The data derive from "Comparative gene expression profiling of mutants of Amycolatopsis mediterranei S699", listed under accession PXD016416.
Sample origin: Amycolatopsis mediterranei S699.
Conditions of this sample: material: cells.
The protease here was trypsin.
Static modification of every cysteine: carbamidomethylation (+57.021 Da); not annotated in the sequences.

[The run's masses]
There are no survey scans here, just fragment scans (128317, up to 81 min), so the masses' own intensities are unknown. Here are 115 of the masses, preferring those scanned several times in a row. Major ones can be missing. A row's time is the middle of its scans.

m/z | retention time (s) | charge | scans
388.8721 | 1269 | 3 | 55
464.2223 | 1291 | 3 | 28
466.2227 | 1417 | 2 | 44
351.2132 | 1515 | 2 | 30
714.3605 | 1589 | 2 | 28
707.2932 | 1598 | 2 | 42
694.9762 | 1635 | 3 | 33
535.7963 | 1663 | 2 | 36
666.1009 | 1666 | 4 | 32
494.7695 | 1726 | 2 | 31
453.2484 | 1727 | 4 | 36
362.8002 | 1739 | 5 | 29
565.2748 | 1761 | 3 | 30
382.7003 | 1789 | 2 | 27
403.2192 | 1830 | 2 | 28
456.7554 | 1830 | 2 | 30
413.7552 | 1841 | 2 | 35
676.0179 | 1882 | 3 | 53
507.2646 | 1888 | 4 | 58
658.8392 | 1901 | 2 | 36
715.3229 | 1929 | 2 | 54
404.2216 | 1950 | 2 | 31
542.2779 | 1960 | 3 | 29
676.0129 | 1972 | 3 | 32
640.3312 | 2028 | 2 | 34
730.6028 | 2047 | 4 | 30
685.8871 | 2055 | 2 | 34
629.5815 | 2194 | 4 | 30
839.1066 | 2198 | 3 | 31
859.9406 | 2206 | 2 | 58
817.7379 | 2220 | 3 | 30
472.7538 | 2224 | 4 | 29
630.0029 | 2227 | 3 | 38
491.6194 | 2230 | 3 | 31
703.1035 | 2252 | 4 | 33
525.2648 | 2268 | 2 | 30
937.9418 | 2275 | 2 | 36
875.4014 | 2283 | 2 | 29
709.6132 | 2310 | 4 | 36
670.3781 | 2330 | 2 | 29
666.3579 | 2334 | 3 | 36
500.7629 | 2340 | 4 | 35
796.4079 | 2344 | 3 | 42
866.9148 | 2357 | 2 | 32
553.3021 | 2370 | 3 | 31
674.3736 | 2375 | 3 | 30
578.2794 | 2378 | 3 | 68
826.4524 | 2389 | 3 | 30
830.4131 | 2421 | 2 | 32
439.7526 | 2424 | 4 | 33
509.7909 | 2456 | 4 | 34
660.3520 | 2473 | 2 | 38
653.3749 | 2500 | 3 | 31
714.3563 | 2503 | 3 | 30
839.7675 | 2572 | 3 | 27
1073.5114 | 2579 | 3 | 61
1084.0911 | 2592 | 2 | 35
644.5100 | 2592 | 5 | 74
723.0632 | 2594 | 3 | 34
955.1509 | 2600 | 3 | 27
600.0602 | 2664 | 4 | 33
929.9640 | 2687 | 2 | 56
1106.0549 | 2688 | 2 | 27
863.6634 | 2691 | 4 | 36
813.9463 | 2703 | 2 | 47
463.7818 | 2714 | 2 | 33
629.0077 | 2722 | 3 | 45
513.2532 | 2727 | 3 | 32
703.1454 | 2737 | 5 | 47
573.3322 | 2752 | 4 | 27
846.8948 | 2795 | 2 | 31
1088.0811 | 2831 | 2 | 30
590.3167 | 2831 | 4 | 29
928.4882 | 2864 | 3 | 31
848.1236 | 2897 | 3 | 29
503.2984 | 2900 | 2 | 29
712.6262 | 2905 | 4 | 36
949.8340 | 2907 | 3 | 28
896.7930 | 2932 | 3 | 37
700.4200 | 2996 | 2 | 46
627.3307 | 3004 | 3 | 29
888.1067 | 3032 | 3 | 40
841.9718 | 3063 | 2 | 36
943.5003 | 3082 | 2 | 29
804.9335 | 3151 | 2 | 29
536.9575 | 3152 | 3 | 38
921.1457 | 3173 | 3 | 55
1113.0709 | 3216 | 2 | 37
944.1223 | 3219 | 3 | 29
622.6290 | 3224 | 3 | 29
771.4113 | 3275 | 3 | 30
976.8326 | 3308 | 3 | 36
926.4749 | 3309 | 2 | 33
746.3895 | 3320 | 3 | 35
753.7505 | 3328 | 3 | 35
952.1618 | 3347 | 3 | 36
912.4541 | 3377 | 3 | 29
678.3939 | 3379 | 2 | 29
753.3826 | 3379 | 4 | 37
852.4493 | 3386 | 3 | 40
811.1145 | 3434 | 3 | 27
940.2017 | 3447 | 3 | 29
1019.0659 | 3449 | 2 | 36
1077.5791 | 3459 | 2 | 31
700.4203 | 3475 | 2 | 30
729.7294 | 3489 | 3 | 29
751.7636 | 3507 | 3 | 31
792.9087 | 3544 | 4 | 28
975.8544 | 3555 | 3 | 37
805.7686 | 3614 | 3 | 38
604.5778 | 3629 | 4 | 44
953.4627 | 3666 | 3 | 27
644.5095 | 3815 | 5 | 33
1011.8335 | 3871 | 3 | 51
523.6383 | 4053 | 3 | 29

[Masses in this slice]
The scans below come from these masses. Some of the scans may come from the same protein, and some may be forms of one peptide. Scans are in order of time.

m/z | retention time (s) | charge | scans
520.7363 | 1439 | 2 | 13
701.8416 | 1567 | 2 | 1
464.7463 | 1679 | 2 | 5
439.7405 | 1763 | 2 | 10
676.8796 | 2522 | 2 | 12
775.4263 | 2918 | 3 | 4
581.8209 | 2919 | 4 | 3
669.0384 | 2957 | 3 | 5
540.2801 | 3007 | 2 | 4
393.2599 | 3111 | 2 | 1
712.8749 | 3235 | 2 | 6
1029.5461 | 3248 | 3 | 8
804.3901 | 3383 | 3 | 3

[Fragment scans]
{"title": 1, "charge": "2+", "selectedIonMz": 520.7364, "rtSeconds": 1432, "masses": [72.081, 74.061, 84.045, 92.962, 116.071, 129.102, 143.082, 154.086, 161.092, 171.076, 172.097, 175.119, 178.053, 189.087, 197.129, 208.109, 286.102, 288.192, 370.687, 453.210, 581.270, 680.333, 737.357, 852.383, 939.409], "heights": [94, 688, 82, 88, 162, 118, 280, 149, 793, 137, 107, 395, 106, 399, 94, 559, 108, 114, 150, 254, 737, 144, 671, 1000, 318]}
Interpreted peaks: 175.119: y1+ +R, 453.210: y3+ +YD, 581.270: y4+ +Q, 680.333: y5+ +V, 737.357: y6+ +G, 852.383: y7+ +D, 939.409: y8+ +S, 189.087: b2+ +TS, 171.076: b2-H2O+, 286.102: b3-H2O+, 74.061: a1+, 161.092: a2+, 72.081: imm(V), 84.045: imm(Q-NH3)
Peptide call: TSDGVQYDR
Confidence: firm

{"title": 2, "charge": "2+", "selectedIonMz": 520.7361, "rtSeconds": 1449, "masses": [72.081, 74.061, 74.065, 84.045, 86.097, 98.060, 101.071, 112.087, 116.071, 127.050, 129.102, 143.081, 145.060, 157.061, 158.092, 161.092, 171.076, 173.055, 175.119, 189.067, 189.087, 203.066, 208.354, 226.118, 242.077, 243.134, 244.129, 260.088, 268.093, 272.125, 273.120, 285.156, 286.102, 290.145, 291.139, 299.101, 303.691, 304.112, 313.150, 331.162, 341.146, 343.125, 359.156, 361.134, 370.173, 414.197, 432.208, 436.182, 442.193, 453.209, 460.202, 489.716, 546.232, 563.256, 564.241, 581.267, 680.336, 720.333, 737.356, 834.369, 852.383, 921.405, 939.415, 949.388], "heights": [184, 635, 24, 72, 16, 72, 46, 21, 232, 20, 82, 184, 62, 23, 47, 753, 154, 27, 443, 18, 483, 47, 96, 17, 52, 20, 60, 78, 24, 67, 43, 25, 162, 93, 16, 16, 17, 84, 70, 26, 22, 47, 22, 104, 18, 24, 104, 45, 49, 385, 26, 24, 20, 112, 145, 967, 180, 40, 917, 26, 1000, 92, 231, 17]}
The same precursor as scan 1 and at about the same time. Shared peaks include scan 1's b2+, y1+, y3+, y4+, y5+, y6+, y7+ and y8+.
Interpreted peaks: 175.119: y1+ +R, 290.145: y2+ +D, 453.209: y3+ +Y, 581.267: y4+ +Q, 291.139: y4++, 680.336: y5+ +V, 737.356: y6+ +G, 852.383: y7+ +D, 939.415: y8+ +S, 189.087: b2+ +TS, 304.112: b3+ +D, 361.134: b4+ +G, 460.202: b5+ +V, 158.092: y1-NH3+, 273.120: y2-NH3+, 436.182: y3-NH3+, 563.256: y4-H2O+, 564.241: y4-NH3+, 720.333: y6-NH3+, 834.369: y7-H2O+, 921.405: y8-H2O+, 171.076: b2-H2O+, 286.102: b3-H2O+, 343.125: b4-H2O+, 442.193: b5-H2O+, 74.061: a1+, 161.092: a2+, 432.208: a5+, 145.060: int. DG-CO, 173.055: int. DG, 203.066: int. SD, 242.077: int. SDG-H2O, 260.088: int. SDG, 272.125: int. DGV, 285.156: int. GVQ, 359.156: int. SDGV, 72.081: imm(V), 84.045: imm(Q-NH3), 101.071: imm(Q), 112.087: imm(R-NH3)
Peptide call: TSDGVQYDR
Confidence: firm

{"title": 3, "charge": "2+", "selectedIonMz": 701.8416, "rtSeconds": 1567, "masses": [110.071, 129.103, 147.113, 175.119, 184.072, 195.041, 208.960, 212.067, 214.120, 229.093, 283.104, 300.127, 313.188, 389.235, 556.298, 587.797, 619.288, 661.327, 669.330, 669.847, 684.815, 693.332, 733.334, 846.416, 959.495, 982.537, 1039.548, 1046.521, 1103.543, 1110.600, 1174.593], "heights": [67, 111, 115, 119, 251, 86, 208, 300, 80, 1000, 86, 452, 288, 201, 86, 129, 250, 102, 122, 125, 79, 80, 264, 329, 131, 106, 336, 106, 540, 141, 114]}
Interpreted peaks: 147.113: y1+ +K, 619.288: y5+, 733.334: y6+ +N, 846.416: y7+ +L, 959.495: y8+ +L, 1046.521: y9+ +S, 1103.543: y10+ +G, 1174.593: y11+ +A, 587.797: y11++, 229.093: b2+ +NN, 300.127: b3+ +A, 129.103: y1-H2O+, 669.330: y6-CH4SO+, 1039.548: y10-CH4SO+, 212.067: b2-NH3+, 283.104: b3-NH3+, 693.332: prec-NH3++, 110.071: imm(H)
Peptide call: NNAGSLLNHM[+15.9949]STK
Confidence: firm

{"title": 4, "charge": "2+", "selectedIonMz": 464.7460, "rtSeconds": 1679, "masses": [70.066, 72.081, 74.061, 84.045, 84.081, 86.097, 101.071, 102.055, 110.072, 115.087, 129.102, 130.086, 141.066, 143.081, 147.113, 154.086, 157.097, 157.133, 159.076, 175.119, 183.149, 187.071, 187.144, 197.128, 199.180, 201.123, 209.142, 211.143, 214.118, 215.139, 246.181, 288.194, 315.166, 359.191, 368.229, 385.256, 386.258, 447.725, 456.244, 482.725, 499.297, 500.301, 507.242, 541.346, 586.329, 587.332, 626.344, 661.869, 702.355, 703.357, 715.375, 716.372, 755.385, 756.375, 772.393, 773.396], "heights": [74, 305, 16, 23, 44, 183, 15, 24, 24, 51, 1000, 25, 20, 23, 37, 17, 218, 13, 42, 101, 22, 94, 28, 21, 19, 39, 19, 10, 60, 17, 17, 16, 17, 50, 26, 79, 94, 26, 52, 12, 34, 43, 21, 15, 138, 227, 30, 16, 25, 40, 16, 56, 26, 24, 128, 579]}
Interpreted peaks: 175.119: y1+ +R, 385.256: y3+ +PL, 499.297: y4+ +N, 586.329: y5+ +S, 715.375: y6+ +E, 772.393: y7+ +G, 157.097: b2+ +GV, 214.118: b3+ +G, 368.229: y3-NH3+, 129.102: a2+, 159.076: int. GE-CO, 183.149: int. PL-CO, 187.071: int. GE, 211.143: int. PL, 70.066: imm(P), 72.081: imm(V), 84.045: imm(E-H2O), 86.097: imm(L/I), 102.055: imm(E)
Peptide call: GVGESNPLR
Confidence: firm

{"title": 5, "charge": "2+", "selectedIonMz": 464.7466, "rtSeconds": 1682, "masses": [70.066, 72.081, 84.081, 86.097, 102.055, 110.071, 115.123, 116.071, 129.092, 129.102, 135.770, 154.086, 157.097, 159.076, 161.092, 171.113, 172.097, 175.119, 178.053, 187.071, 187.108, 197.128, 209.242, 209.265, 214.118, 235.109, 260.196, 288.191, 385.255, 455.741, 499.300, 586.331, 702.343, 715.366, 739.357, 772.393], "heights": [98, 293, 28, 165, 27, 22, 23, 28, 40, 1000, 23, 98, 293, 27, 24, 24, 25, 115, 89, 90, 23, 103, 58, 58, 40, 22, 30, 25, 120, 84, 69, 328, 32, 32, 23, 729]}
The same precursor as scan 4 and at about the same time. The peaks in common include that scan's b2+, b3+, y1+, y3+, y4+, y5+, y6+ and y7+.
Interpreted peaks: 175.119: y1+ +R, 385.255: y3+ +PL, 499.300: y4+ +N, 586.331: y5+ +S, 715.366: y6+ +E, 772.393: y7+ +G, 157.097: b2+ +GV, 214.118: b3+ +G, 129.102: a2+, 455.741: prec-H2O++, 159.076: int. GE-CO, 187.071: int. GE, 70.066: imm(P), 72.081: imm(V), 86.097: imm(L/I), 102.055: imm(E)
Peptide call: GVGESNPLR
Confidence: firm

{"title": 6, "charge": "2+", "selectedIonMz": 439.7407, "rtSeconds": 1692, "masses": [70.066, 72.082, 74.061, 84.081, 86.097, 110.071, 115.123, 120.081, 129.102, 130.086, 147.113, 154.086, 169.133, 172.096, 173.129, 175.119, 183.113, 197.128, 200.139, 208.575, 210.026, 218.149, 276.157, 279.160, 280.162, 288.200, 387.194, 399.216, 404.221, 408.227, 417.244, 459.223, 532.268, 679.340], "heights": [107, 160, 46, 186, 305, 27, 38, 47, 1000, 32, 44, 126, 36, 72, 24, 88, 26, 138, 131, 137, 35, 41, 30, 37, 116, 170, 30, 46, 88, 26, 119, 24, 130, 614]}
Interpreted peaks: 175.119: y1+ +R, 288.200: y2+ +L, 417.244: y3+ +E, 532.268: y4+ +D, 679.340: y5+ +F, 404.221: y6++ +K, 200.139: b2+ +AK, 183.113: b2-NH3+, 84.081: imm(K-NH3), 86.097: imm(L/I), 120.081: imm(F)
Peptide call: AKFDELR
Confidence: firm

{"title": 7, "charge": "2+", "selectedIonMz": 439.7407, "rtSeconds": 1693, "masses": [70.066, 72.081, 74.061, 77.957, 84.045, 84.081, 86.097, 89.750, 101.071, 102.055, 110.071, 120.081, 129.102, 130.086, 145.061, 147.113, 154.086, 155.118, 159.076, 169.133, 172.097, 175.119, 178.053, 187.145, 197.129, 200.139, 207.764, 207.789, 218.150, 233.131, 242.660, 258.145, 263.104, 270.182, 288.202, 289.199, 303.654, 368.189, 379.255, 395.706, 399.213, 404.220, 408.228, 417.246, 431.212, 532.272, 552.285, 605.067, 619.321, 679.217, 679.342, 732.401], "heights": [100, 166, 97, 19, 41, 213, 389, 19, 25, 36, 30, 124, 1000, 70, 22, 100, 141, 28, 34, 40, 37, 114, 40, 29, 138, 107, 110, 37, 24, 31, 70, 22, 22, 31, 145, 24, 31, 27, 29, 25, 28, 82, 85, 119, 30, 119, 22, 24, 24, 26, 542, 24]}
The same precursor as scan 6 and at about the same time. The peaks in common include scan 6's b2+, y1+, y2+, y3+, y4+, y5+ and y6++.
Interpreted peaks: 175.119: y1+ +R, 288.202: y2+ +L, 417.246: y3+ +E, 532.272: y4+ +D, 679.342: y5+ +F, 404.220: y6++ +K, 200.139: b2+ +AK, 395.706: y6-NH3++, 84.045: imm(E-H2O), 84.081: imm(K-NH3), 86.097: imm(L/I), 102.055: imm(E), 120.081: imm(F)
Peptide call: AKFDELR
Confidence: firm

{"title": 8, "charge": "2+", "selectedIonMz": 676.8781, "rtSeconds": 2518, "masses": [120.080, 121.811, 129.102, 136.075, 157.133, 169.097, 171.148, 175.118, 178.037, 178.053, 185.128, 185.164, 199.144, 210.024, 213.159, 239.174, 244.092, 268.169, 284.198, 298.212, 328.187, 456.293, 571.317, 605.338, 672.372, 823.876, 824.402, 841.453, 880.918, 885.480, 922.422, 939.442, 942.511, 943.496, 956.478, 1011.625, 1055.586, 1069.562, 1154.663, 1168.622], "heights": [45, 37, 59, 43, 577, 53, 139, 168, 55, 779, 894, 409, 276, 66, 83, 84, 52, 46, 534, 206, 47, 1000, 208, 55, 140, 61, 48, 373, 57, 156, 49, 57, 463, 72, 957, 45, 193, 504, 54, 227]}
Interpreted peaks: 175.118: y1+ +R, 456.293: y4+ +PAL, 571.317: y5+ +D, 841.453: y8+ +GNV, 956.478: y9+ +D, 1069.562: y10+ +I, 1168.622: y11+ +V, 185.128: b2+ +AI, 284.198: b3+ +V, 939.442: y9-NH3+, 157.133: a2+, 169.097: int. PA, 185.164: int. IV-CO, 213.159: int. IV, 328.187: int. VID
Peptide call: AIVIDGNVDPALR
Confidence: firm

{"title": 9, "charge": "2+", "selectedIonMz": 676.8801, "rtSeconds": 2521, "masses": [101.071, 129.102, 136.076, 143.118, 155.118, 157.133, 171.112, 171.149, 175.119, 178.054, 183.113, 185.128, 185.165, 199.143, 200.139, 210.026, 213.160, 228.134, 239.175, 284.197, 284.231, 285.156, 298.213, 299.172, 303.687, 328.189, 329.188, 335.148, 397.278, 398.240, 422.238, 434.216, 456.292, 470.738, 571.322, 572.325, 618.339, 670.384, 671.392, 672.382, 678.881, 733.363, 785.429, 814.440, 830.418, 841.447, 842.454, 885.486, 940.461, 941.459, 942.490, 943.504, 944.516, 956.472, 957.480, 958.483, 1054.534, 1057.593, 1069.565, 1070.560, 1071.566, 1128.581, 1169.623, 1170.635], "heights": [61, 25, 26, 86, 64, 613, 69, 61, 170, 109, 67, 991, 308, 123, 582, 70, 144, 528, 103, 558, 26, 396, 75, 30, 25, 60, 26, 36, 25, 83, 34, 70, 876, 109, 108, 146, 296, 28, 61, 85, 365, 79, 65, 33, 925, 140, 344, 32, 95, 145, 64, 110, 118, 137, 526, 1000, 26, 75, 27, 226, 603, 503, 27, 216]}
The same precursor as scan 8 and at about the same time. Recurring here: scan 8's b2+, b3+, y1+, y4+, y5+, y8+, y9+ and y10+.
Interpreted peaks: 175.119: y1+ +R, 456.292: y4+ +PAL, 571.322: y5+ +D, 670.384: y6+ +V, 841.447: y8+ +GN, 956.472: y9+ +D, 1069.565: y10+ +I, 185.128: b2+ +AI, 284.197: b3+ +V, 397.278: b4+ +I, 157.133: a2+, 328.189: int. VID
Peptide call: AIVIDGNVDPALR
Confidence: firm

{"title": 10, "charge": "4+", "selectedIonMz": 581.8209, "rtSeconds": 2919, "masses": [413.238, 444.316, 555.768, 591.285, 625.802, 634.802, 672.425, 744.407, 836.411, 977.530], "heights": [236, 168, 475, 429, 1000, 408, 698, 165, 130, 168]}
Interpreted peaks: 444.316: y4+, 672.425: y6+ +DI, 744.407: b6+, 555.768: b9++ +HDN, 591.285: b10++ +A, 634.802: b11++ +S, 625.802: b11-H2O++, 413.238: int. IDIA
Peptide call: YRVPIDHDNASLGTIDIALLK
Confidence: good

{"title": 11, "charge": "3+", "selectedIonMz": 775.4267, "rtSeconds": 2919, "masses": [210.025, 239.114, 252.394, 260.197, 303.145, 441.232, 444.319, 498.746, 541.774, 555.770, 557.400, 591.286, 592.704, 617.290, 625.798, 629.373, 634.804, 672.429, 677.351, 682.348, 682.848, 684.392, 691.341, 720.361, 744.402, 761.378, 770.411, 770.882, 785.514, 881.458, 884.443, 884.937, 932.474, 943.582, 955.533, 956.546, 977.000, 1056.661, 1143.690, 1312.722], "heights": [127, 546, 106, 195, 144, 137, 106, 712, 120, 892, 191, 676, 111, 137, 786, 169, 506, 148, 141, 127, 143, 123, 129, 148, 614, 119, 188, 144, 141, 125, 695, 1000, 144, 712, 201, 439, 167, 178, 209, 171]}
The same neutral mass as scan 10, in a different charge state and at about the same time. The peaks in common include that scan's b6+, b9++, b10++, b11++, y4+ and y6+.
Interpreted peaks: 260.197: y2+ +LK, 444.319: y4+ +AL, 557.400: y5+ +I, 672.429: y6+ +D, 785.514: y7+ +I, 943.582: y9+ +GT, 1056.661: y10+ +L, 1143.690: y11+ +S, 629.373: b5+, 744.402: b6+ +D, 881.458: b7+ +H, 441.232: b7++, 498.746: b8++ +D, 555.770: b9++ +N, 591.286: b10++ +A, 634.804: b11++ +S, 691.341: b12++ +L, 884.443: b16++, 303.145: b2-NH3+, 625.798: b11-H2O++, 682.348: b12-H2O++, 761.378: b14-H2O++, 932.474: b17-NH3++, 682.848: b12-H2O++ 13C, 884.937: b16++ 13C
Peptide call: YRVPIDHDNASLGTIDIALLK
Confidence: firm

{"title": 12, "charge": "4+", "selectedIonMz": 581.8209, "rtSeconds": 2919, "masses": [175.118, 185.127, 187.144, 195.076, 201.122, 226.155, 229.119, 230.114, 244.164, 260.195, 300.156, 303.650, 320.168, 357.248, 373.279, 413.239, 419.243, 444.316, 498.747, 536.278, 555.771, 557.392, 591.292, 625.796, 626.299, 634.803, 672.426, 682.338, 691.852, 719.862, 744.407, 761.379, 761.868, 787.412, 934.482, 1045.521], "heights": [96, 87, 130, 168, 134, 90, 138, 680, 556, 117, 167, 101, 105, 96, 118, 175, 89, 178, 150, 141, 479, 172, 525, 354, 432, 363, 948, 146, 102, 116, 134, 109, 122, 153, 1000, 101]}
Same precursor as scan 10 and at about the same time. The peaks in common include scan 10's b6+, b9++, b10++, b11++, y4+ and y6+.
Interpreted peaks: 260.195: y2+ +LK, 373.279: y3+ +L, 187.144: y3++, 444.316: y4+ +A, 557.392: y5+ +I, 672.426: y6+ +D, 320.168: b2+ +YR, 419.243: b3+ +V, 744.407: b6+ +PID, 498.747: b8++ +HD, 555.771: b9++ +N, 591.292: b10++ +A, 634.803: b11++ +S, 719.862: b13++ +LG, 625.796: b11-H2O++, 626.299: b11-NH3++, 682.338: b12-H2O++, 761.379: b14-H2O++, 761.868: b14-NH3++, 185.127: int. IA, 201.122: int. SL, 229.119: int. ID, 300.156: int. DIA, 413.239: int. IDIA
Peptide call: YRVPIDHDNASLGTIDIALLK
Confidence: firm

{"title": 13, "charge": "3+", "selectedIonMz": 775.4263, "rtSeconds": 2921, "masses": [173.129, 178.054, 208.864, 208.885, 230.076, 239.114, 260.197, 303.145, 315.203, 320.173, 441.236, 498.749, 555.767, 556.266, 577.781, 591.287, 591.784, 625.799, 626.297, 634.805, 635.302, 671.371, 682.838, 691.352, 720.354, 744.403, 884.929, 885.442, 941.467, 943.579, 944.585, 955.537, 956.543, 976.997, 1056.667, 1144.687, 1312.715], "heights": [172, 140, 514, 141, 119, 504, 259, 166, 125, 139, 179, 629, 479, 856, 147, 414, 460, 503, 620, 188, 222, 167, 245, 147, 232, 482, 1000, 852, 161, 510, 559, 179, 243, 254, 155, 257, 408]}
The same precursor as scan 11 and at about the same time. The peaks in common include scan 11's b8++, b9++, b10++, b11++, b12++, y2+, y9+ and y10+.
Interpreted peaks: 260.197: y2+ +LK, 943.579: y9+, 1056.667: y10+ +L, 320.173: b2+ +YR, 744.403: b6+, 441.236: b7++ +H, 498.749: b8++ +D, 555.767: b9++ +N, 591.287: b10++ +A, 634.805: b11++ +S, 691.352: b12++ +L, 303.145: b2-NH3+, 625.799: b11-H2O++, 626.297: b11-NH3++, 682.838: b12-NH3++, 591.784: b10++ 13C, 635.302: b11++ 13C, 944.585: y9+ 13C
Peptide call: YRVPIDHDNASLGTIDIALLK
Confidence: good

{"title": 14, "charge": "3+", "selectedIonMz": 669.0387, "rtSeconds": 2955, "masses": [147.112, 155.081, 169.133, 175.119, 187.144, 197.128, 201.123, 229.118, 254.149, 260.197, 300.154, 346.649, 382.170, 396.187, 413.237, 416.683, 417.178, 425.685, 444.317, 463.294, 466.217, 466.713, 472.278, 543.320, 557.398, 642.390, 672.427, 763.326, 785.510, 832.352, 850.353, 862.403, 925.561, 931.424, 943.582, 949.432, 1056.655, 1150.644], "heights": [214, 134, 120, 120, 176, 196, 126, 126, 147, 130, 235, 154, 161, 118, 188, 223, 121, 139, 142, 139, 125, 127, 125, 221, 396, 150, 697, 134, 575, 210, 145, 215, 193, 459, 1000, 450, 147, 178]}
Relative to scan 10, this peptide measures about 319.16 Da lighter. The peaks in common include that scan's y4+ and y6+. Moved by the same mass, divided by the ion's charge: scan 10's b9++ to 396.187 (b7++ here).
Interpreted peaks: 147.112: y1+ +K, 260.197: y2+ +L, 187.144: y3++ +L, 444.317: y4+ +A, 557.398: y5+ +I, 672.427: y6+ +D, 785.510: y7+ +I, 943.582: y9+ +GT, 1056.655: y10+ +L, 197.128: b2+ +VP, 396.187: b7++, 862.403: b8+ +A, 949.432: b9+ +S, 925.561: y9-H2O+, 931.424: b9-H2O+, 466.217: b9-H2O++, 169.133: a2+, 201.123: int. SL, 229.118: int. ID, 300.154: int. DIA, 413.237: int. IDIA
Peptide call: VPIDHDNASLGTIDIALLK
Confidence: firm

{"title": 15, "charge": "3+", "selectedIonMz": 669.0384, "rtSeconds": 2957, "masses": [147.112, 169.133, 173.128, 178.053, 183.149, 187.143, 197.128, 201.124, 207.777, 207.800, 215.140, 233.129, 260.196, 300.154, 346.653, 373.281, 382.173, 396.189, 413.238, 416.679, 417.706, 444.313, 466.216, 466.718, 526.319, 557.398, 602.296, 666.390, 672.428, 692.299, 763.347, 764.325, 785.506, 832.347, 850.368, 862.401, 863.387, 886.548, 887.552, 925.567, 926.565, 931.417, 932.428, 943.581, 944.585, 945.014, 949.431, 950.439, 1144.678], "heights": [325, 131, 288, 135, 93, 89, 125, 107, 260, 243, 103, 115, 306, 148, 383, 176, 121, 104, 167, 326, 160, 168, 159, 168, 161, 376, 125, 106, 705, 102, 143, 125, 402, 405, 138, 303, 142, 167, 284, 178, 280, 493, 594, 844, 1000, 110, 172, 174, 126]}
The same precursor as scan 14 and at about the same time. Shared peaks include that scan's y1+, y2+, y3++, y4+, y5+, y6+, y7+ and y9+.
Interpreted peaks: 147.112: y1+ +K, 260.196: y2+ +L, 373.281: y3+ +L, 187.143: y3++, 444.313: y4+ +A, 557.398: y5+ +I, 672.428: y6+ +D, 785.506: y7+ +I, 886.548: y8+ +T, 943.581: y9+ +G, 197.128: b2+ +VP, 396.189: b7++, 862.401: b8+ +A, 949.431: b9+ +S, 925.567: y9-H2O+, 926.565: y9-NH3+, 945.014: y18-NH3++, 931.417: b9-H2O+, 466.216: b9-H2O++, 602.296: b12-NH3++, 169.133: a2+, 173.128: int. SL-CO, 201.124: int. SL, 215.140: int. TI, 300.154: int. DIA, 413.238: int. IDIA, 692.299: int. PIDHDN, 466.718: b9-H2O++ 13C, 944.585: y9+ 13C, 950.439: b9+ 13C
Peptide call: VPIDHDNASLGTIDIALLK
Confidence: firm

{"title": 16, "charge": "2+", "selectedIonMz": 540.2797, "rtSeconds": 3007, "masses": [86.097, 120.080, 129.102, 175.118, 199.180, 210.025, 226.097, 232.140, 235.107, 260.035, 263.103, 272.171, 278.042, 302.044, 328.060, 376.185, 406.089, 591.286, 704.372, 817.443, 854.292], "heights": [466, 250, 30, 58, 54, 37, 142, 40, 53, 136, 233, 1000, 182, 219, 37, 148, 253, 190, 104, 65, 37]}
Interpreted peaks: 175.118: y1+ +R, 272.171: y2+ +P, 591.286: y5+ +GFD, 704.372: y6+ +I, 263.103: b2+ +FD, 376.185: b3+ +L, 235.107: a2+, 86.097: imm(L/I), 120.080: imm(F)
Peptide call: FDLIGFDPR
Confidence: firm

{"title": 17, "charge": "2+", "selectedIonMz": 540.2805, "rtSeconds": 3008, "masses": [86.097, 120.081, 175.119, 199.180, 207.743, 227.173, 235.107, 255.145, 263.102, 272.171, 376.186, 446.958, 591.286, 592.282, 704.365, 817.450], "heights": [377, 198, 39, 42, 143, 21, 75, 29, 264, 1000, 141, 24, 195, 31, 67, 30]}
Same precursor as scan 16 and at about the same time. The peaks in common include that scan's b2+, b3+, y1+, y2+, y5+ and y6+.
Interpreted peaks: 175.119: y1+ +R, 272.171: y2+ +P, 591.286: y5+ +GFD, 704.365: y6+ +I, 817.450: y7+ +L, 263.102: b2+ +FD, 376.186: b3+ +L, 255.145: y2-NH3+, 235.107: a2+, 199.180: int. LI-CO, 227.173: int. LI, 86.097: imm(L/I), 120.081: imm(F)
Peptide call: FDLIGFDPR
Confidence: firm

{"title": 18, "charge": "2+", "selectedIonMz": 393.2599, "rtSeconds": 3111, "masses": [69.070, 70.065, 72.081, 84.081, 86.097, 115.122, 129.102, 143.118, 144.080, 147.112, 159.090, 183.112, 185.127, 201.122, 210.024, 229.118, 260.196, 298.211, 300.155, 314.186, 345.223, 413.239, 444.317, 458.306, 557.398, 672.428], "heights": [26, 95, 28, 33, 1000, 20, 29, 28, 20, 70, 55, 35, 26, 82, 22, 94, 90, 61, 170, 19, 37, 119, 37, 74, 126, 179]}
Interpreted peaks: 147.112: y1+ +K, 260.196: y2+ +I, 444.317: y4+ +AL, 557.398: y5+ +L, 672.428: y6+ +D, 229.118: b2+ +ID, 413.239: b4+ +LA, 129.102: y1-H2O+, 201.122: a2+, 185.127: int. LA, 298.211: int. LAL, 300.155: int. DLA, 84.081: imm(K-NH3), 86.097: imm(L/I)
Peptide call: IDLALIK
Confidence: tentative
Runners-up: IDIALLK (tentative)
Mass alone cannot separate the I and L versions.

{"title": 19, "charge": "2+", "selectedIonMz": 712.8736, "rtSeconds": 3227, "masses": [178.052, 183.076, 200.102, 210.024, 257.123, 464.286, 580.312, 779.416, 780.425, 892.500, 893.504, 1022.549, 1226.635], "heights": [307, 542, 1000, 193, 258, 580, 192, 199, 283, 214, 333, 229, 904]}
Interpreted peaks: 464.286: y4+, 779.416: y7+ +SLD, 892.500: y8+ +I, 200.102: b2+ +AQ, 257.123: b3+ +G, 183.076: b2-NH3+
Peptide call: AQGFEISLDGFLK
Confidence: good

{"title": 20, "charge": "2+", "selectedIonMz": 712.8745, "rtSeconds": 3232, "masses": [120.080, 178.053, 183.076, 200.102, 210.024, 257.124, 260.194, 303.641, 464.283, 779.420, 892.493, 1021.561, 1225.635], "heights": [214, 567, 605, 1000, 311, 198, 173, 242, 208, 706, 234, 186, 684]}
The same precursor as scan 19 and at about the same time. Shared peaks include that scan's b2+, b3+, y4+, y7+ and y8+.
Interpreted peaks: 260.194: y2+ +LK, 464.283: y4+ +GF, 779.420: y7+ +SLD, 892.493: y8+ +I, 1021.561: y9+ +E, 1225.635: y11+ +GF, 200.102: b2+ +AQ, 257.124: b3+ +G, 183.076: b2-NH3+, 120.080: imm(F)
Peptide call: AQGFEISLDGFLK
Confidence: firm

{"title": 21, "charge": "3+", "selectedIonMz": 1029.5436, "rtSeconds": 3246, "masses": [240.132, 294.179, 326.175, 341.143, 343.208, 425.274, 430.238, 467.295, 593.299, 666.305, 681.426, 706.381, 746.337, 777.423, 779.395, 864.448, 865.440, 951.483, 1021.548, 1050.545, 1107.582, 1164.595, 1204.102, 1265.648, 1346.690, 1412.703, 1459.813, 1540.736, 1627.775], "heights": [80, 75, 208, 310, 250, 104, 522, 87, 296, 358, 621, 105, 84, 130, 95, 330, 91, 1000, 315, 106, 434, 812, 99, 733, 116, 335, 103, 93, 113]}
Interpreted peaks: 343.208: y3+ +PAR, 430.238: y4+ +S, 593.299: y5+ +Y, 706.381: y6+ +L, 777.423: y7+ +A, 864.448: y8+ +S, 951.483: y9+ +S, 1050.545: y10+ +V, 1107.582: y11+ +G, 1164.595: y12+ +G, 1265.648: y13+ +T, 1412.703: y14+ +F, 1540.736: y15+ +Q, 1627.775: y16+ +S, 467.295: b4+, 681.426: b6+ +TL, 1021.548: b10+, 1459.813: b14+, 326.175: y3-NH3+, 240.132: b2-NH3+, 341.143: int. PGAD, 425.274: int. PITL
Peptide call: KQPITLPGADPLDISQFTGGVSSALYSPAR
Confidence: firm

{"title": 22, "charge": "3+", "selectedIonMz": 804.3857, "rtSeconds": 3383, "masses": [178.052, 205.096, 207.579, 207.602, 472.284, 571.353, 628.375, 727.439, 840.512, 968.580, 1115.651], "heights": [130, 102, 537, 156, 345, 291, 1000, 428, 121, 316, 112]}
Interpreted peaks: 472.284: y4+, 571.353: y5+ +V, 628.375: y6+ +G, 727.439: y7+ +V, 968.580: y10+ +GAL, 1115.651: y11+ +F, 205.096: int. FG
Peptide call: CFTTQEDADEVFGALVGVPLSR
Confidence: good

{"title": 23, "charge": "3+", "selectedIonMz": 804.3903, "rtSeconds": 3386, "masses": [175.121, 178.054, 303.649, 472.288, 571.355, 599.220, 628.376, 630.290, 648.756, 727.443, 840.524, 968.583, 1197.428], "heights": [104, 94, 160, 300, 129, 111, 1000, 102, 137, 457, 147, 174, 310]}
The same precursor as scan 22 and at about the same time. The peaks in common include scan 22's y4+, y5+, y6+, y7+ and y10+.
Interpreted peaks: 175.121: y1+ +R, 472.288: y4+ +PLS, 571.355: y5+ +V, 628.376: y6+ +G, 727.443: y7+ +V, 840.524: y8+ +L, 968.583: y10+ +GA, 1197.428: b10+
Peptide call: CFTTQEDADEVFGALVGVPLSR
Confidence: good

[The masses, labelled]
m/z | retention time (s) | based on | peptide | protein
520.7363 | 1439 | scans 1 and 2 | TSDGVQYDR | Peptidase/hydrolase (A0A9R0NZG3)
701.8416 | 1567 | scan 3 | NNAGSLLNHM[+15.9949]STK | Peptidase/hydrolase (A0A9R0NZG3)
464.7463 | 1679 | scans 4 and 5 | GVGESNPLR | Peptidase/hydrolase (A0A9R0NZG3)
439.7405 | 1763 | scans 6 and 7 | AKFDELR | Peptidase/hydrolase (A0A9R0NZG3)
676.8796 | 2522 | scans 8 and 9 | AIVIDGNVDPALR | Peptidase/hydrolase (A0A9R0NZG3)
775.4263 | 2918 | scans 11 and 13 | YRVPIDHDNASLGTIDIALLK | Peptidase/hydrolase (A0A9R0NZG3)
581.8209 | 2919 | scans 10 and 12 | YRVPIDHDNASLGTIDIALLK | Peptidase/hydrolase (A0A9R0NZG3)
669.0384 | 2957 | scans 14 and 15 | VPIDHDNASLGTIDIALLK | Peptidase/hydrolase (A0A9R0NZG3)
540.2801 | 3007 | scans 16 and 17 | FDLIGFDPR | Peptidase/hydrolase (A0A9R0NZG3)
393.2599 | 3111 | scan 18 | IDLALIK (I or L uncertain) | Peptidase/hydrolase (A0A9R0NZG3)
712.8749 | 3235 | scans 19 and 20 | AQGFEISLDGFLK | Peptidase/hydrolase (A0A9R0NZG3)
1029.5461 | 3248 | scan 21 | KQPITLPGADPLDISQFTGGVSSALYSPAR | Peptidase/hydrolase (A0A9R0NZG3)
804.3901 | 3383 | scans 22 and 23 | CFTTQEDADEVFGALVGVPLSR | Peptidase/hydrolase (A0A9R0NZG3)

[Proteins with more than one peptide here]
- Scans 1, 2, 3, 4, 5, 6, 7, 8, 9, 10, 11, 12, 13, 14, 15, 16, 17, 18, 19, 20, 21, 22 and 23: 12 peptides of Peptidase/hydrolase (RAM_25245, A0A9R0NZG3). These scans cover residues 68-88, 131-170, 189-201, 244-265, 268-280, 298-304 and 309-338 of its 534 residues.